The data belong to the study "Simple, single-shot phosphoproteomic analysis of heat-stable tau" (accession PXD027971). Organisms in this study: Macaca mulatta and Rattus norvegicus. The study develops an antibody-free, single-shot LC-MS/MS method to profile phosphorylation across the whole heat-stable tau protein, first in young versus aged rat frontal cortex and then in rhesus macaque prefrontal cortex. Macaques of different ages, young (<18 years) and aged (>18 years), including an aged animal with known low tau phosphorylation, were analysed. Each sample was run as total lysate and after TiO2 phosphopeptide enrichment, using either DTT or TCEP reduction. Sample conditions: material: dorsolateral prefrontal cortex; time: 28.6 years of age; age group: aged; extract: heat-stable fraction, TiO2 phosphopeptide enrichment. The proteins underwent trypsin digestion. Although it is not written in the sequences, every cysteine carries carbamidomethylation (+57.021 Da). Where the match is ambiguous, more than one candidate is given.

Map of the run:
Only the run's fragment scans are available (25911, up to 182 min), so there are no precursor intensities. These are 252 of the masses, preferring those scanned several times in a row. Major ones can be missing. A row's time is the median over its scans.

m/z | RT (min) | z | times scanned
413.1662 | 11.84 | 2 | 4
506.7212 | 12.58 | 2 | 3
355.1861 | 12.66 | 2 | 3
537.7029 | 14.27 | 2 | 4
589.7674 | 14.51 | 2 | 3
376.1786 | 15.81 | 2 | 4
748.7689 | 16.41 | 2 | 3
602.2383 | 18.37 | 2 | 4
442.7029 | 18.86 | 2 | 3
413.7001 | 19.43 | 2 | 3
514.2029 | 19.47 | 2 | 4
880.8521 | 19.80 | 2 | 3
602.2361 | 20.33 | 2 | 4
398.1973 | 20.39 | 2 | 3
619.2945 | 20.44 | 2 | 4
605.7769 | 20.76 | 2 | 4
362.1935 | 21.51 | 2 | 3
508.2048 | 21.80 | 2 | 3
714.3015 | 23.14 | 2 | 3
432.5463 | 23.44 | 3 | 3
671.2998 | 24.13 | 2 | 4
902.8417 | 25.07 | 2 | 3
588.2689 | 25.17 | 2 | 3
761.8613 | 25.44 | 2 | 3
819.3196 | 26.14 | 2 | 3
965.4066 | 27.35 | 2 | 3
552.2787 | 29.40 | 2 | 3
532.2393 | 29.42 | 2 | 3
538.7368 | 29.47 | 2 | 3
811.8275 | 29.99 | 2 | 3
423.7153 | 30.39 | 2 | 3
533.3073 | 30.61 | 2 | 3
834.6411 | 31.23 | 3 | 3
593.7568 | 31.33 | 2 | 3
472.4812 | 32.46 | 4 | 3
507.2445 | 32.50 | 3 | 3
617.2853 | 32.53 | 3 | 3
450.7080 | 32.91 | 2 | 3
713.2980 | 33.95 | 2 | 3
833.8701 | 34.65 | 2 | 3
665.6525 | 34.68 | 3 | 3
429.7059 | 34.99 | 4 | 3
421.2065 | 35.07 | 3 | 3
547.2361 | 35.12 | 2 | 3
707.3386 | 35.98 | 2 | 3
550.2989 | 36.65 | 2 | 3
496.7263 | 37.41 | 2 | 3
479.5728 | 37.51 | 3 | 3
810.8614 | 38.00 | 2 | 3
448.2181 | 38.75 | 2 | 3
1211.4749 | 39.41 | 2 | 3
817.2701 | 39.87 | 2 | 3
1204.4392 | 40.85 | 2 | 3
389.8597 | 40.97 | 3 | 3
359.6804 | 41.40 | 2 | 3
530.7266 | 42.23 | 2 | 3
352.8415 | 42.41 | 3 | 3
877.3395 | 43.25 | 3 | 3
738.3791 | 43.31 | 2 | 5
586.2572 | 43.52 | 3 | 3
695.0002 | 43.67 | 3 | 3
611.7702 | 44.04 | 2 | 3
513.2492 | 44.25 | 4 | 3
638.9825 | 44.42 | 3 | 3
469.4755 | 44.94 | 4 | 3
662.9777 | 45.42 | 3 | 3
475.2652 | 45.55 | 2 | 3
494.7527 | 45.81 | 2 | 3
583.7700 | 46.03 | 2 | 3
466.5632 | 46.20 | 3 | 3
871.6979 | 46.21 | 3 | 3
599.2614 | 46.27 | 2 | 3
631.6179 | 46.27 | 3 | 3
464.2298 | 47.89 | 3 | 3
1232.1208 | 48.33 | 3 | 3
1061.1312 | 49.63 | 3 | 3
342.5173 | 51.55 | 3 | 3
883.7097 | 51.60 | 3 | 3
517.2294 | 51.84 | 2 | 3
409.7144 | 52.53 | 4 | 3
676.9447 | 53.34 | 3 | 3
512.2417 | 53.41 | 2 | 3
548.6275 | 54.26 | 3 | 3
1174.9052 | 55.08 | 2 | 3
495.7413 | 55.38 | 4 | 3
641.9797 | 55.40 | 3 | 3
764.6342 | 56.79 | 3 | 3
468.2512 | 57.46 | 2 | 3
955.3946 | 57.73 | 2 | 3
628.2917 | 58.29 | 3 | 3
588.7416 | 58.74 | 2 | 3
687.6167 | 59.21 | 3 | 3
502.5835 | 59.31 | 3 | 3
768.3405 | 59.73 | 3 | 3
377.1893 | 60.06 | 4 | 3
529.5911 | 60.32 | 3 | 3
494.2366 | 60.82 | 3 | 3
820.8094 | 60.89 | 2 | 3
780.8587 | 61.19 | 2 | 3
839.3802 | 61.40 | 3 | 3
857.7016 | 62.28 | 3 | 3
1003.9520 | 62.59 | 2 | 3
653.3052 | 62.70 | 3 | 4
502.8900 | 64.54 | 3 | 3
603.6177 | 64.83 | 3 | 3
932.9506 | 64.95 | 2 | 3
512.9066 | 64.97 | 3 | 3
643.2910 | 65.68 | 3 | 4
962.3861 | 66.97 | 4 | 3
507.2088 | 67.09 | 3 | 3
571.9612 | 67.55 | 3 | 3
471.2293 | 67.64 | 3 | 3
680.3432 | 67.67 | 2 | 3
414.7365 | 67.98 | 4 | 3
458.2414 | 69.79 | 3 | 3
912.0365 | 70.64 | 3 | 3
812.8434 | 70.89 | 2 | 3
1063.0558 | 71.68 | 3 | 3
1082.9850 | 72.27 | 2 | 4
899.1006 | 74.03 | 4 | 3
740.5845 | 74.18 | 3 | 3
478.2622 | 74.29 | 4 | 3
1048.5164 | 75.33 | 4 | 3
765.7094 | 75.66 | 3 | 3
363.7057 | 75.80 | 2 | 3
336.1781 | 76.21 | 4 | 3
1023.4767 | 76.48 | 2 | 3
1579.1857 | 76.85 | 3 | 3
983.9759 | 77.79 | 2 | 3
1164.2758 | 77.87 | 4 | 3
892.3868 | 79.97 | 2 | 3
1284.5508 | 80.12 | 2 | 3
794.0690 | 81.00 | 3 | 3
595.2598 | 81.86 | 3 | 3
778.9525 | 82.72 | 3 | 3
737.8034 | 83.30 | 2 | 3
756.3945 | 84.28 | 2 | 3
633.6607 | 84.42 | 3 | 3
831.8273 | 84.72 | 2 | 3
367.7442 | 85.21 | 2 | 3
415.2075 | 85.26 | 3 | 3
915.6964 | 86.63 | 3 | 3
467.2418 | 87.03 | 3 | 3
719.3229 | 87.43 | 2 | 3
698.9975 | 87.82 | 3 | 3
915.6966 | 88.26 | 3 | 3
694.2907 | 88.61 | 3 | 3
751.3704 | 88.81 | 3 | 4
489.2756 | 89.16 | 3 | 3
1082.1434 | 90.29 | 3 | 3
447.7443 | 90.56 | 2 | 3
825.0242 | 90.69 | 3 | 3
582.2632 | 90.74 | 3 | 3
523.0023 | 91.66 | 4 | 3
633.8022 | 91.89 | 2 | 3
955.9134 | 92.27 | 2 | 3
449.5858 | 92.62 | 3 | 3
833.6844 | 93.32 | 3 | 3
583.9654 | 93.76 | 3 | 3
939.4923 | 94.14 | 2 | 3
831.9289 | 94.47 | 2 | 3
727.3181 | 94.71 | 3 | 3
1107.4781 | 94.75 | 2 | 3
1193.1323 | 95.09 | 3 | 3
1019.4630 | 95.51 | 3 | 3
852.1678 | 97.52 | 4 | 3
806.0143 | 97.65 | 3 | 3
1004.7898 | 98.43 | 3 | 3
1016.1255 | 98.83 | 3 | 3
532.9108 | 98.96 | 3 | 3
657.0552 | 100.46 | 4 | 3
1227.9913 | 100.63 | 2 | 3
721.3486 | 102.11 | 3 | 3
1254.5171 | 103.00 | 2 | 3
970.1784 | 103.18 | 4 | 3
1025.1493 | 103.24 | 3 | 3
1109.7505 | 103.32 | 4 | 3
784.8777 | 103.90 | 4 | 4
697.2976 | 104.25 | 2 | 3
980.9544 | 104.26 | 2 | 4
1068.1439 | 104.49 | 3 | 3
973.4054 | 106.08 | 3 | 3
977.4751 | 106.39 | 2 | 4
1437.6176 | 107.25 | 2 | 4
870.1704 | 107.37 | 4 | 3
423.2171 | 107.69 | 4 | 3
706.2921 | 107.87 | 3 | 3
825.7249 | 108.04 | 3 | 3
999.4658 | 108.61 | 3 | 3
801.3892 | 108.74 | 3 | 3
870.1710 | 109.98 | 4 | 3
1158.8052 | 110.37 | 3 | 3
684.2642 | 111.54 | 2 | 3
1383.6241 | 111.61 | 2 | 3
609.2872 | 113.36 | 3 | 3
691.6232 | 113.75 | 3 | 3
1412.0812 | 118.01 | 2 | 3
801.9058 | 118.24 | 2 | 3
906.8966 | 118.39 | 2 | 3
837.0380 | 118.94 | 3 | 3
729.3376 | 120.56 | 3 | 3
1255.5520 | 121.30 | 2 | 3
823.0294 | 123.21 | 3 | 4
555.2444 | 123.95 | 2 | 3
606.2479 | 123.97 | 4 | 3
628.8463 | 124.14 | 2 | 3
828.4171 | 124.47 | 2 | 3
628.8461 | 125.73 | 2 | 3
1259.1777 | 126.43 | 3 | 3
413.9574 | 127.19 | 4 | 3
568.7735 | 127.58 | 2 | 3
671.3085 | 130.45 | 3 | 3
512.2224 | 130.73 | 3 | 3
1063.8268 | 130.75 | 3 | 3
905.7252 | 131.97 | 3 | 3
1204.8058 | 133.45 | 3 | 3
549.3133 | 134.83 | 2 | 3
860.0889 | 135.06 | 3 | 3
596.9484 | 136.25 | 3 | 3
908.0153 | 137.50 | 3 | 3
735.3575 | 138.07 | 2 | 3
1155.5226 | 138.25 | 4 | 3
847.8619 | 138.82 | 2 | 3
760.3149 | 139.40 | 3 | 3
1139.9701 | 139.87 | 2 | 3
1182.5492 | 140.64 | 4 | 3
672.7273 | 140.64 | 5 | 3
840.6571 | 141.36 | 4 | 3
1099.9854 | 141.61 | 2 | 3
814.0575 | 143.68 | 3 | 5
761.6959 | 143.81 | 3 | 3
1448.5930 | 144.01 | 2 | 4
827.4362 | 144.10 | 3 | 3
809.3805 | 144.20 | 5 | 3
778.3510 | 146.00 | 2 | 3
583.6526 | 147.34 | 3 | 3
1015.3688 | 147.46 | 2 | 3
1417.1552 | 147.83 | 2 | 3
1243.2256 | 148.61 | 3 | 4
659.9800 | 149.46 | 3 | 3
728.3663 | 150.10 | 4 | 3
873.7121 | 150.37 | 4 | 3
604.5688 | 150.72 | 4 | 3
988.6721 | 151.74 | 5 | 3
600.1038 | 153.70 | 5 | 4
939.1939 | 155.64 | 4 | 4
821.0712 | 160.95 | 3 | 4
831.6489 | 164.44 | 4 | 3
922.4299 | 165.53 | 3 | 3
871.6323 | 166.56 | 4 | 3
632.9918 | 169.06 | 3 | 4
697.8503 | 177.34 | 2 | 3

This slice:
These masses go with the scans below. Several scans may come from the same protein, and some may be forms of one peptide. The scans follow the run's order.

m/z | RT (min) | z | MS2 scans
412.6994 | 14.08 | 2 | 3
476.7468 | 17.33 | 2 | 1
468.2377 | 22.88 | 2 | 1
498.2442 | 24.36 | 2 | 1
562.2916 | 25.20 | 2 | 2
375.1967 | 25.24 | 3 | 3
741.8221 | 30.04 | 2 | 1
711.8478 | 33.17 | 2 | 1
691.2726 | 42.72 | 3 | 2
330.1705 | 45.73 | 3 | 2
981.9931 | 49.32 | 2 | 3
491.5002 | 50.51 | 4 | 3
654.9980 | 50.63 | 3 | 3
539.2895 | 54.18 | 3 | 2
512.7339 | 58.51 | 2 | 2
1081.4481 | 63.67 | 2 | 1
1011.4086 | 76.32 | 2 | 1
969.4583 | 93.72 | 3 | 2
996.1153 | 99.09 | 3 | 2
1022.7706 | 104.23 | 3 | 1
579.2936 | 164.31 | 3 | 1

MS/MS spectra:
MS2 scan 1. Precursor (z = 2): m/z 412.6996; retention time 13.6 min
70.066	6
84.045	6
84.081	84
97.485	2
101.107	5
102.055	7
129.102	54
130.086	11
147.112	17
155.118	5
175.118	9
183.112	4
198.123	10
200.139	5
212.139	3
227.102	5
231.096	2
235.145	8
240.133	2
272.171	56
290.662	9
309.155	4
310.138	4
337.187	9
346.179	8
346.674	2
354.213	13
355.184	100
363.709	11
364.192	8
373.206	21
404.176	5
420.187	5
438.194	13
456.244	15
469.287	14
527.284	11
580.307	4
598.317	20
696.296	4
Assignment: KAAT(ph)PEK, high, 99%
Assigned peaks: imm(K-NH3) (84.081); y1-H2O (129.102); y3 (373.206); y6-H3PO4 (598.317); y1 (147.112); y4-H3PO4 (456.244); b4-H3PO4 (354.213); y1-NH3 (130.086); prec-H3PO4^2 (363.709); y5-H3PO4 (527.284); b6-H3PO4^2 (290.662); imm(E) (102.055); imm(P) (70.066); imm(E-H2O) (84.045); a1 (101.107); b2 (200.139); b2-NH3 (183.112); y6 (696.296); b6-H3PO4 (580.307)

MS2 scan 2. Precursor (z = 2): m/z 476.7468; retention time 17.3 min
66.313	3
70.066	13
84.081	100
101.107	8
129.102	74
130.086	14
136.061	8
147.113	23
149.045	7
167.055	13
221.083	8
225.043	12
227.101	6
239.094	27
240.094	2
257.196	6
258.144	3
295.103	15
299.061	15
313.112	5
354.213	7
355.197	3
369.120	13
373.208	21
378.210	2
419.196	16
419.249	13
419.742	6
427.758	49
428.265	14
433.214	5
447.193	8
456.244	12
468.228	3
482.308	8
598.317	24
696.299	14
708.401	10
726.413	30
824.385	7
Compared with scan 1, the neutral mass is about 128.09 Da heavier. The peaks in common include that scan's y1, y3 and y6.
Assignment: KKAAT(ph)PEK, high, 99%
Assigned peaks: imm(K-NH3) (84.081); y1-H2O (129.102); prec-H3PO4^2 (427.758); y7-H3PO4 (726.413); y6-H3PO4 (598.317); y1 (147.113); y3 (373.208); y6 (696.299); y1-NH3 (130.086); imm(P) (70.066); y4-H3PO4 (456.244); b7-H3PO4 (708.401); b5-H3PO4 (482.308); a1 (101.107); y7 (824.385); b2 (257.196); prec-NH3^2 (468.228); y3-H2O (355.197); y2-H2O (258.144)

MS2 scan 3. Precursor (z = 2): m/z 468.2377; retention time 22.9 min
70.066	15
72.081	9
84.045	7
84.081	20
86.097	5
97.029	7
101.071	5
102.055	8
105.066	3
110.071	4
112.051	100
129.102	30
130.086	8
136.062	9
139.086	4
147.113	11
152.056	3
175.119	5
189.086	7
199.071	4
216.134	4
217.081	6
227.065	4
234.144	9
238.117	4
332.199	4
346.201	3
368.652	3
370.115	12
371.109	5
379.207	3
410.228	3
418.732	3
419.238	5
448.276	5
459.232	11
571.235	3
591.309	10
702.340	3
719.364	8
Assignment: EDDKTLSK, high, 99%
Assigned peaks: y1-H2O (129.102); imm(K-NH3) (84.081); y1 (147.113); prec-H2O^2 (459.232); y2 (234.144); y1-NH3 (130.086); a1 (102.055); imm(E-H2O) (84.045); a2 (217.081); y4 (448.276); imm(L/I) (86.097); y2-H2O (216.134); b2-H2O (227.065); b5-H2O (571.235); y6^2 (346.201)

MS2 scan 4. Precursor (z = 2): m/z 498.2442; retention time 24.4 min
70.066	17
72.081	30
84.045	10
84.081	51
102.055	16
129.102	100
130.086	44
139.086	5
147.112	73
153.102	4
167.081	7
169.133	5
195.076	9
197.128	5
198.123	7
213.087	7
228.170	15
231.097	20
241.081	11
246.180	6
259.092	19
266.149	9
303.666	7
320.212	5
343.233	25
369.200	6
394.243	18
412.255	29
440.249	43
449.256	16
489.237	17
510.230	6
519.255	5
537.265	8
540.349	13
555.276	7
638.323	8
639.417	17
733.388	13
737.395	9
Assignment: EEVKS(ph)PVK, high, 99%
Assigned peaks: y1-H2O (129.102); y1 (147.112); imm(K-NH3) (84.081); y1-NH3 (130.086); imm(V) (72.081); y4-H3PO4 (412.255); y3 (343.233); a2 (231.097); b2 (259.092); y6-H3PO4 (639.417); imm(P) (70.066); prec-H2O^2 (489.237); prec-H3PO4^2 (449.256); a1 (102.055); y2-H2O (228.170); y5-H3PO4 (540.349); b2-H2O (241.081); imm(E-H2O) (84.045); y6 (737.395); y5 (638.323); b5-H3PO4 (555.276); y2 (246.180); y4 (510.230); y6^2 (369.200); internal PV-CO (169.133); internal PV (197.128); y6-H3PO4^2 (320.212)

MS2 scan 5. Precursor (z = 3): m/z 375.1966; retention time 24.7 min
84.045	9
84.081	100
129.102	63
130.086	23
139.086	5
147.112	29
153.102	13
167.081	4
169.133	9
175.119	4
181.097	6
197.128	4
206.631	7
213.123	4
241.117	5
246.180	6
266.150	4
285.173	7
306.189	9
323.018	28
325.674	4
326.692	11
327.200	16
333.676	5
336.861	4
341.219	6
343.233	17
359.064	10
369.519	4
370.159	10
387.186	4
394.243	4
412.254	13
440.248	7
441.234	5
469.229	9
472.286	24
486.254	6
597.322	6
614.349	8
Against scan 4, this peptide measures about 128.09 Da heavier. Shared peaks include scan 4's y1, y2 and y3. Moved by the same mass: that scan's b2 to 387.186 (b3 here).
Assignment: KEEVKS(ph)PVK, high, 99%
Assigned peaks: imm(K-NH3) (84.081); y1-H2O (129.102); y1 (147.112); y1-NH3 (130.086); y3 (343.233); y4-H3PO4 (412.254); b3-NH3 (370.159); b4-NH3 (469.229); imm(E-H2O) (84.045); b5 (614.349); y4-H3PO4^2 (206.631); b8-H3PO4^2 (440.248); b4 (486.254); y2 (246.180); b5-NH3 (597.322); b2-NH3 (241.117); prec-NH3^3 (369.519); b3 (387.186)

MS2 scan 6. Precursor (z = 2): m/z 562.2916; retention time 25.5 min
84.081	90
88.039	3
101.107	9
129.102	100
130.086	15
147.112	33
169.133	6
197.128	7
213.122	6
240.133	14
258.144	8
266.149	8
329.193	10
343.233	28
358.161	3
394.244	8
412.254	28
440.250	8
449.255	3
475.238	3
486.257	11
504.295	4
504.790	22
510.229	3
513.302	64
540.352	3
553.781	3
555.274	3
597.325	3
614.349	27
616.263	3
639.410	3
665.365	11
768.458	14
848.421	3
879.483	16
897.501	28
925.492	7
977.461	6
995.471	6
Same neutral mass as scan 5, in a different charge state. Recurring here: scan 5's b4, b5, y1 and y3.
Assignment: KEEVKS(ph)PVK, high, 99%
Assigned peaks: y1-H2O (129.102); imm(K-NH3) (84.081); prec-H3PO4^2 (513.302); y1 (147.112); y3 (343.233); y8-H3PO4 (897.501); y4-H3PO4 (412.254); b5 (614.349); b8-H3PO4 (879.483); y1-NH3 (130.086); b2-H2O (240.133); y7-H3PO4 (768.458); b4 (486.257); a1 (101.107); b2 (258.144); b8-H3PO4^2 (440.250); internal PV (197.128); y8 (995.471); b8 (977.461); internal PV-CO (169.133); b5-NH3 (597.325); y5-H3PO4 (540.352); y7-H2O (848.421); internal EEV (358.161); y6-H3PO4 (639.410); prec-NH3^2 (553.781); y8-H3PO4^2 (449.255); y4 (510.229)

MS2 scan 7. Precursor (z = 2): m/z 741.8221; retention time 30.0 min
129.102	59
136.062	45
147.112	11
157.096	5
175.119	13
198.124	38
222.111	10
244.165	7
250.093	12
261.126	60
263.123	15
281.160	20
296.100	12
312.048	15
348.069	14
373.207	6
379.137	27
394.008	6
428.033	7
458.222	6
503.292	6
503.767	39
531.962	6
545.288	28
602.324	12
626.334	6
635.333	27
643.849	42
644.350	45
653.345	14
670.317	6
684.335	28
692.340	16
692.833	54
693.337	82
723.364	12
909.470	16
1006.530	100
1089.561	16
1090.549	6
Assignment: S(ph)KT(ph)PPKSYSTAR, fairly high, 90%
Assigned peaks: y9 (1006.530); prec-H3PO4^2 13C (693.337); prec-H3PO4^2 (692.833); y9^2 (503.767); b2-H3PO4 (198.124); y10-H3PO4^2 (545.288); y6 (684.335); b3-H3PO4 (379.137); y8 (909.470); y10-H3PO4 (1089.561); y1 (175.119); b2 (296.100)

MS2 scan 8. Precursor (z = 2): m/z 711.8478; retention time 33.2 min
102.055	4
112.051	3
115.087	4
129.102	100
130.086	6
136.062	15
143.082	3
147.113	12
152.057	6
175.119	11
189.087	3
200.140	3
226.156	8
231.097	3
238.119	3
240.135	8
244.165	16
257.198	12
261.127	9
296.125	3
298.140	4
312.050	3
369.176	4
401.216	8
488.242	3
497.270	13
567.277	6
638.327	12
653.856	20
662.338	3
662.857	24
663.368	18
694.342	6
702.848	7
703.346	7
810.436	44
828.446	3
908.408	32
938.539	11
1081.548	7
Assignment: EEKKPIETGS(ph)PK, medium, 80%; alternatively EEKKPIET(ph)GSPK, very low, 10%
The doubt is over which residue is modified.
Assigned peaks, assuming the first: y1-H2O (129.102); y8-H3PO4 (810.436); y8 (908.408); prec-H3PO4^2 (662.857); y2 (244.165); b4-H2O (497.270); y1 (147.113); y11-H2O^2 (638.327); internal KK (257.198); y9-H3PO4 (938.539); y2-H2O (226.156); b10-H3PO4 (1081.548); prec-NH3^2 (703.346); prec-H2O^2 (702.848); y1-NH3 (130.086); b3-H2O (369.176); a1 (102.055); a2 (231.097)

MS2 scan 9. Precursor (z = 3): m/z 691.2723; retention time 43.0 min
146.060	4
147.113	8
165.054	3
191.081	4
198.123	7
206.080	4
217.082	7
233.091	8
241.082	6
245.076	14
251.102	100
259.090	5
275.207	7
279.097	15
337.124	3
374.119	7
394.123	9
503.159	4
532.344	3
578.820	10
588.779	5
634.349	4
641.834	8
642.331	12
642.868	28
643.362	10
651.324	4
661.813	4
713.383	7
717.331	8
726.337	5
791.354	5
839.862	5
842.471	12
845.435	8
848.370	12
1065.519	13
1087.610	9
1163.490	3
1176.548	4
Assignment: DYDEEEQGYDS(ph)EKEKK, high, 99%
Assigned peaks: a2 (251.102); b2 (279.097); internal DE (245.076); y9-H3PO4 (1065.519); y14-H3PO4^2 (848.370); b3 (394.123); y1 (147.113); y7-H3PO4 (845.435); internal DEE (374.119); y2 (275.207); internal DE-CO (217.082); internal EE-H2O (241.082); internal EE (259.090); y12-H3PO4^2 (726.337); internal DEEE (503.159); y11-H3PO4^2 (661.813); y9 (1163.490); y4 (532.344)

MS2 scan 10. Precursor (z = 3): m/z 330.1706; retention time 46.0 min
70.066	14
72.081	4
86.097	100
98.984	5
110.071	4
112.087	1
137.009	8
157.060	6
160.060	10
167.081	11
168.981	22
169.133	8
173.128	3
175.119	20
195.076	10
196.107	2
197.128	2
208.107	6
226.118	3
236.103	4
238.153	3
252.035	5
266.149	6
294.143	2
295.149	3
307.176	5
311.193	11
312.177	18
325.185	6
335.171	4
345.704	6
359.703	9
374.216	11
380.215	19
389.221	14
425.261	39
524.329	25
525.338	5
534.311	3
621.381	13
Assignment: LSS(ph)PVLHR, fairly high, 90%; alternatively LS(ph)SPVLHR, very low, 5%
The doubt is over which residue is modified.
Assigned peaks, assuming the first: imm(L/I) (86.097); y3 (425.261); y4 (524.329); y1 (175.119); y2 (312.177); imm(P) (70.066); y7-H3PO4^2 (389.221); y5 (621.381); y5^2 (311.193); internal PV-CO (169.133); y6-H3PO4^2 (345.704); imm(H) (110.071); imm(V) (72.081); a2 (173.128); y2-NH3 (295.149); internal PV (197.128); imm(R-NH3) (112.087)

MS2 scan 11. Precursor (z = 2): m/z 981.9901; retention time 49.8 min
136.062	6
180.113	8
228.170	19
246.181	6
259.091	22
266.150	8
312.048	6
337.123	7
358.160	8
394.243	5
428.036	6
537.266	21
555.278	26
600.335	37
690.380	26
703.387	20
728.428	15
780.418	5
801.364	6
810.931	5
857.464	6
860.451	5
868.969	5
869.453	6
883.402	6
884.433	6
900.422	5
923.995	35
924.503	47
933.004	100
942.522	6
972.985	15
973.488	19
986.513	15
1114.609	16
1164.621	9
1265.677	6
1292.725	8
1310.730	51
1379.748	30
Compared with scan 4, the neutral mass is about 967.49 Da heavier. Shared peaks include that scan's b2 and y2. Moved by the same mass: that scan's y1 to 1114.609 (y9 here), y3 to 1310.730 (y11 here).
Assignment: EEVKS(ph)PVKEEKPQEVK, high, 99%
Assigned peaks: prec-H3PO4^2 (933.004); y11 (1310.730); y5 (600.335); y12-H3PO4 (1379.748); y12-H3PO4^2 (690.380); b5-H3PO4 (555.278); b2 (259.091); y2-H2O (228.170); prec-H2O^2 13C (973.488); y9 (1114.609); y8 (986.513); y6 (728.428); prec-H2O^2 (972.985); y11-H2O (1292.725); b3 (358.160); b11-H3PO4 (1265.677); y7 (857.464); y2 (246.181); b15-NH3^2 (900.422)

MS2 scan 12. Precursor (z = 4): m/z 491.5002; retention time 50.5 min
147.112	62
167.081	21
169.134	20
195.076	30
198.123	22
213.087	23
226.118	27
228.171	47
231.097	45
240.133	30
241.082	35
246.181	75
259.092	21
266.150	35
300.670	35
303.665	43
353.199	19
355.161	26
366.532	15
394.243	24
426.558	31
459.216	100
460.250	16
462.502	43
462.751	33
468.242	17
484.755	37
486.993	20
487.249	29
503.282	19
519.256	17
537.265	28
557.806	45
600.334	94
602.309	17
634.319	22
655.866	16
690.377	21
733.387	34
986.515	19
The same neutral mass as scan 11, in a different charge state. Recurring here: scan 11's b2, y2, y5 and y8.
Assignment: EEVKS(ph)PVKEEKPQEVK, high, 99%
Assigned peaks: y5 (600.334); y2 (246.181); y1 (147.112); y2-H2O (228.171); a2 (231.097); y9^2 (557.806); y8-H2O^2 (484.755); b2-H2O (241.082); y5^2 (300.670); internal PQ (226.118); internal PQE (355.161); internal PQ-CO (198.123); b2 (259.092); y12-H3PO4^2 (690.377); prec-H2O^4 (486.993); y8 (986.515); y4 (503.282); b4-H2O (468.242); y11^2 (655.866)

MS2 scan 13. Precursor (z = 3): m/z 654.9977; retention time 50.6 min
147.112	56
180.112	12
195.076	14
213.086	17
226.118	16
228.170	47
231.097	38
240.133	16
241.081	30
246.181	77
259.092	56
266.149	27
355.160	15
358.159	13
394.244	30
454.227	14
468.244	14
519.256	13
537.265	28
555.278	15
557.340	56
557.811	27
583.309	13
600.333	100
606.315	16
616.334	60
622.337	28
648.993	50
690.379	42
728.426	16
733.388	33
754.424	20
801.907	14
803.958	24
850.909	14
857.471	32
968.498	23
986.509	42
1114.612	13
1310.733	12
The same neutral mass as scan 12, at another charge and at about the same time. Shared peaks include scan 12's b2, y1, y2, y5, y8 and y9^2.
Assignment: EEVKS(ph)PVKEEKPQEVK, high, 99%
Assigned peaks: y5 (600.333); y2 (246.181); y1 (147.112); b2 (259.092); prec-H2O^3 (648.993); y2-H2O (228.170); y12-H3PO4^2 (690.379); y8 (986.509); a2 (231.097); y7 (857.471); b2-H2O (241.081); prec-H3PO4^3 (622.337); y9^2 (557.811); y14-H3PO4^2 (803.958); y8-H2O (968.498); y13-H3PO4^2 (754.424); y6 (728.426); internal PQ (226.118); internal PQE (355.160); b5-H3PO4 (555.278); internal PQEV (454.227); b4-H2O (468.244); y5-NH3 (583.309); y9 (1114.612); b3 (358.159); y11 (1310.733)

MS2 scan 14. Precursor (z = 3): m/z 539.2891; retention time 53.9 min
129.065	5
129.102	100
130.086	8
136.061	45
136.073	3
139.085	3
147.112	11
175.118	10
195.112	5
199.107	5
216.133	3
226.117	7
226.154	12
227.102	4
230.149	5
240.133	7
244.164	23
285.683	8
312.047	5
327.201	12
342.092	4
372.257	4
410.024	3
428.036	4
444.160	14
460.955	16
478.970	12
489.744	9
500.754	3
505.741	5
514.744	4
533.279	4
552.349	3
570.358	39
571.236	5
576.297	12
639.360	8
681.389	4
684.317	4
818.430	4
Assignment: EDDKTLSKEPTKPK, fairly high, 90%
Assigned peaks: y1-H2O (129.102); y5 (570.358); y2 (244.164); y2-H2O (226.154); internal PTK (327.201); y1 (147.112); y5^2 (285.683); y1-NH3 (130.086); b5-H2O (571.236); prec-H2O^3 (533.279); b6-H2O (684.317); y6-H2O (681.389); b3-H2O (342.092); b9-H2O^2 (514.744); y3 (372.257); y5-H2O (552.349)

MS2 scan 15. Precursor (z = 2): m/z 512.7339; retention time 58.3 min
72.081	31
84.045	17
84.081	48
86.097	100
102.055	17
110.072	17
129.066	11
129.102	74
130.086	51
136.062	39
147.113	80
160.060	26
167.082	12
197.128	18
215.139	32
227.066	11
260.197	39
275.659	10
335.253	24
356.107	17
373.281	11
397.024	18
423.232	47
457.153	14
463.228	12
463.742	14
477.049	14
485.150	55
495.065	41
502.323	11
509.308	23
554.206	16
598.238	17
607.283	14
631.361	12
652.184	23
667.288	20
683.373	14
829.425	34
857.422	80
Assignment: PS(ph)EEEIIK, high, 99%
Assigned peaks: imm(L/I) (86.097); y1 (147.113); y1-H2O (129.102); y1-NH3 (130.086); imm(K-NH3) (84.081); y2 (260.197); y7-H3PO4 (829.425); b5 (652.184); b6-H3PO4 (667.288); imm(E-H2O) (84.045); imm(E) (102.055); b5-H3PO4 (554.206); prec-H3PO4^2 (463.742); y5 (631.361); b2-H3PO4 (167.082); y3 (373.281); y4 (502.323)

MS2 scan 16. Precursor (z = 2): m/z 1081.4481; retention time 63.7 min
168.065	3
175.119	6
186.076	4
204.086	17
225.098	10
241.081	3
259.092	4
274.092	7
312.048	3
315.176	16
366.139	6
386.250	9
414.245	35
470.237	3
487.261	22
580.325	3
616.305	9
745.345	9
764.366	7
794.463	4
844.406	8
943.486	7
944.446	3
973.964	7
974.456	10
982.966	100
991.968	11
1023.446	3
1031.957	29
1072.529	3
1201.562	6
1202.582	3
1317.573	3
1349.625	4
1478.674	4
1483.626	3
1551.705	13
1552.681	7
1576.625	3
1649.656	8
Assignment: unknown

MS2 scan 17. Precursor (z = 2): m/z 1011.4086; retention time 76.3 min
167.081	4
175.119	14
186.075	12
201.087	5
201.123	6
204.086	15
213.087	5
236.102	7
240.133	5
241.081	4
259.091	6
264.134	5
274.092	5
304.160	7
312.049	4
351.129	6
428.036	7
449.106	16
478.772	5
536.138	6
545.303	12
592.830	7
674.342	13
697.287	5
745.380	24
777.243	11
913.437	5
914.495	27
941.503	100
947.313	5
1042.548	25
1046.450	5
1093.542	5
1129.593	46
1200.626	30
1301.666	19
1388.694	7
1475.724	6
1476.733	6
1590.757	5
Assignment: S(ph)PS(ph)DSSTASTPVAEQIER, high, 99%
Assigned peaks: y8 (941.503); y10 (1129.593); y11 (1200.626); y9 (1042.548); y6 (745.380); y12 (1301.666); b4-H3PO4 (449.106); y1 (175.119); y5 (674.342); y4 (545.303); y2 (304.160); y13 (1388.694); b5-H3PO4 (536.138); y14 13C (1476.733); y14 (1475.724); internal AE (201.087); y15 (1590.757); b2-H3PO4 (167.081)

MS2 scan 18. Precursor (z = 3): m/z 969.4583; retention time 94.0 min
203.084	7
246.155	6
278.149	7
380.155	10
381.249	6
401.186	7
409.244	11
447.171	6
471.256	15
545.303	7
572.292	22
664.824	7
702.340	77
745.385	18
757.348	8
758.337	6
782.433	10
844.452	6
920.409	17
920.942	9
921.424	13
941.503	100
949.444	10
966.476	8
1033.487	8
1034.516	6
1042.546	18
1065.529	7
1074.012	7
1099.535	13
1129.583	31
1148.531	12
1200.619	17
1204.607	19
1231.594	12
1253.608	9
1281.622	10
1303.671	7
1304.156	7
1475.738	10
Against scan 17, the neutral mass is about 884.55 Da heavier. Shared peaks include scan 17's y4, y6, y8, y9, y10, y11 and y14.
Assignment: MAPTPIPTRS(ph)PSDSSTASTPVAEQIER, low, 60%; alternatively MAPTPIPTRSPS(ph)DSSTASTPVAEQIER, very low, 15%; alternatively MAPTPIPT(ph)RSPSDSSTASTPVAEQIER, very low, 5%
The doubt is over which residue is modified.
Assigned peaks, assuming the first: y8 (941.503); y10 (1129.583); y23-H3PO4^2 (1204.607); y6 (745.385); y9 (1042.546); y11 (1200.619); y8^2 (471.256); y21-H3PO4^2 (1099.535); y21^2 (1148.531); internal PTPI (409.244); y14 (1475.738); y23^2 (1253.608); b2 (203.084); y4 (545.303); y25-H3PO4^2 (1303.671); b4 (401.186); y7 (844.452)

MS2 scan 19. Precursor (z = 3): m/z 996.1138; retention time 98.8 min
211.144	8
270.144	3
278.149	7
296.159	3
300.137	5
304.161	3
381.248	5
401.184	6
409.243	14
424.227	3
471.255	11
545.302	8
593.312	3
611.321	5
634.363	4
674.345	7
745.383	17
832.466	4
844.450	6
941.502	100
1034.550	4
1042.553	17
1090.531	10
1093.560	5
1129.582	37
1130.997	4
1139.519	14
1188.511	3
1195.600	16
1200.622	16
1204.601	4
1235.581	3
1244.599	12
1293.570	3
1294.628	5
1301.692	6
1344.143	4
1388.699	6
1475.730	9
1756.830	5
Compared with scan 17, the neutral mass is about 964.52 Da heavier. Recurring here: scan 17's y5, y6, y8, y9, y10, y11, y13 and y14.
Assignment: MAPTPIPTRS(ph)PS(ph)DSSTASTPVAEQIER, medium, 70%; alternatively MAPTPIPT(ph)RSPS(ph)DSSTASTPVAEQIER, very low, 10%; alternatively MAPTPIPT(ph)RS(ph)PSDSSTASTPVAEQIER, very low, 10%; alternatively MAPTPIPTRS(ph)PSDS(ph)STASTPVAEQIER, very low, 5%
The doubt is over which residue is modified.
Assigned peaks, assuming the first: y8 (941.502); y10 (1129.582); y6 (745.383); y9 (1042.553); y11 (1200.622); y21-H3PO4^2 (1139.519); internal PTPI (409.243); y8^2 (471.255); y14 (1475.730); y4 (545.302); internal PI (211.144); internal PTP-H2O (278.149); y5 (674.345); y7 (844.450); y13 (1388.699); b4 (401.184); b6 (611.321); b3 (300.137); y17-H3PO4 (1756.830); b10-H3PO4 (1034.550); y2 (304.161); internal APT (270.144); b6-H2O (593.312); y21^2 (1188.511); internal PTP (296.159); y23^2 (1293.570)

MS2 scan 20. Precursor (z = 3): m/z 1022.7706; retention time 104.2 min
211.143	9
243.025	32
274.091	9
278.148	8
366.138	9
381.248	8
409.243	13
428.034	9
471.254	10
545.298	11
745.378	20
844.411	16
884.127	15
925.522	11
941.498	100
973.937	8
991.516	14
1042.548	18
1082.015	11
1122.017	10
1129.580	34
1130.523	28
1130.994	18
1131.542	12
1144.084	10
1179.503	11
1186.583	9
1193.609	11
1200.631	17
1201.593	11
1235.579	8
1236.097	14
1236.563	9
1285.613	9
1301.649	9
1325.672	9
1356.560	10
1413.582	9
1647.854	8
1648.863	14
Assignment: MAPTPIPTRS(ph)PS(ph)DS(ph)STASTPVAEQIER, very low, 15%; alternatively MAPTPIPTRS(ph)PS(ph)DSS(ph)TASTPVAEQIER, very low, 10%; alternatively MAPTPIPT(ph)RS(ph)PS(ph)DSSTASTPVAEQIER, very low, 10%; alternatively MAPTPIPTRS(ph)PSDS(ph)S(ph)TASTPVAEQIER, very low, 10%
The doubt is over which residue is modified.
Assigned peaks, assuming the first: y8 (941.498); y10 (1129.580); y6 (745.378); y9 (1042.548); internal PTPI (409.243); y4 (545.298); y21-H3PO4^2 (1179.503); y8^2 (471.254); internal PI (211.143); y12 (1301.649)

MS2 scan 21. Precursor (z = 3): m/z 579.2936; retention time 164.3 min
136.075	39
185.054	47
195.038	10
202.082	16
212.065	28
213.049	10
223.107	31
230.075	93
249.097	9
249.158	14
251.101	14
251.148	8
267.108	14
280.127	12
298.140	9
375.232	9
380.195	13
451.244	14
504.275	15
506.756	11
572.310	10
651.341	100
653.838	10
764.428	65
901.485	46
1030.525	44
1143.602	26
Assignment: DNLSYIEHIFEISR, high, 99%
Assigned peaks: y5 (651.341); b2 (230.075); y6 (764.428); y7 (901.485); y8 (1030.525); imm(Y) (136.075); internal SY-CO (223.107); b2-H2O (212.065); y9 (1143.602); a2 (202.082); y4 (504.275); y7^2 (451.244); internal SY (251.101); internal EH (267.108); y8-H2O^2 (506.756); y10^2 (653.838); y9^2 (572.310); b2-NH3 (213.049); internal EH-H2O (249.097); y3 (375.232); internal HI (251.148)

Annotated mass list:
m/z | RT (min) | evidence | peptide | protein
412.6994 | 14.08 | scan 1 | KAAT(ph)PEK | NEFH
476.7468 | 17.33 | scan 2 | KKAAT(ph)PEK | NEFH
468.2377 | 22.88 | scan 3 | EDDKTLSK | NEFH
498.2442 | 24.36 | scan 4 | EEVKS(ph)PVK | NEFH
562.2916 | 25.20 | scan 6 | KEEVKS(ph)PVK | NEFH
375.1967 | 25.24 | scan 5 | KEEVKS(ph)PVK | NEFH
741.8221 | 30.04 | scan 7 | S(ph)KT(ph)PPKSYSTAR | SRSF11
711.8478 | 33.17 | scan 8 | EEKKPIETGS(ph)PK (site uncertain) | SRSF11
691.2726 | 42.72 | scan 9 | DYDEEEQGYDS(ph)EKEKK | SRSF11
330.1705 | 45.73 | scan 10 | LSS(ph)PVLHR (site uncertain) | DBN1
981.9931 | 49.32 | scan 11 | EEVKS(ph)PVKEEKPQEVK | NEFH
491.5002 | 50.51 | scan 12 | EEVKS(ph)PVKEEKPQEVK | NEFH
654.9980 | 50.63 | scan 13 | EEVKS(ph)PVKEEKPQEVK | NEFH
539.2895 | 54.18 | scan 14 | EDDKTLSKEPTKPK | NEFH
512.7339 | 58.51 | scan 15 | PS(ph)EEEIIK | Pea15
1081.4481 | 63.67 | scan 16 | unknown | -
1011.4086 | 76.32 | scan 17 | S(ph)PS(ph)DSSTASTPVAEQIER | DBN1
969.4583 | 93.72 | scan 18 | MAPTPIPTRS(ph)PSDSSTASTPVAEQIER (uncertain) | DBN1, if the peptide is right
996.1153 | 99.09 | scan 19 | MAPTPIPTRS(ph)PS(ph)DSSTASTPVAEQIER (site uncertain) | DBN1
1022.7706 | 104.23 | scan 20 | MAPTPIPTRS(ph)PS(ph)DS(ph)STASTPVAEQIER (only a guess) | DBN1, if the peptide is right
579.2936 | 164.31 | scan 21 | DNLSYIEHIFEISR | Pea15

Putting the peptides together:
- Scans 1, 2, 3, 4, 5, 6, 11, 12, 13 and 14: 7 peptides of Neurofilament heavy polypeptide (NEFH, A0A5F7ZGF5). These scans cover residues 814-830, 896-903 and 974-987 of its 1017 residues.
- Scans 7, 8 and 9: 3 peptides of Serine/arginine-rich splicing factor 11 isoform 1 (SRSF11, H9G1V6). These scans cover residues 322-333 and 423-450 of its 483 residues.
- Scans 10, 17 and 19: 3 peptides of Drebrin (DBN1, F6WFH5). These scans cover residues 140-147 and 374-400 of its 695 residues. Scans 18 and 20 may belong here too.
- Scans 15 and 21: 2 peptides of Astrocytic phosphoprotein PEA-15 (Pea15, Q5U318, Rattus norvegicus). These scans cover residues 58-71 and 115-122 of its 130 residues.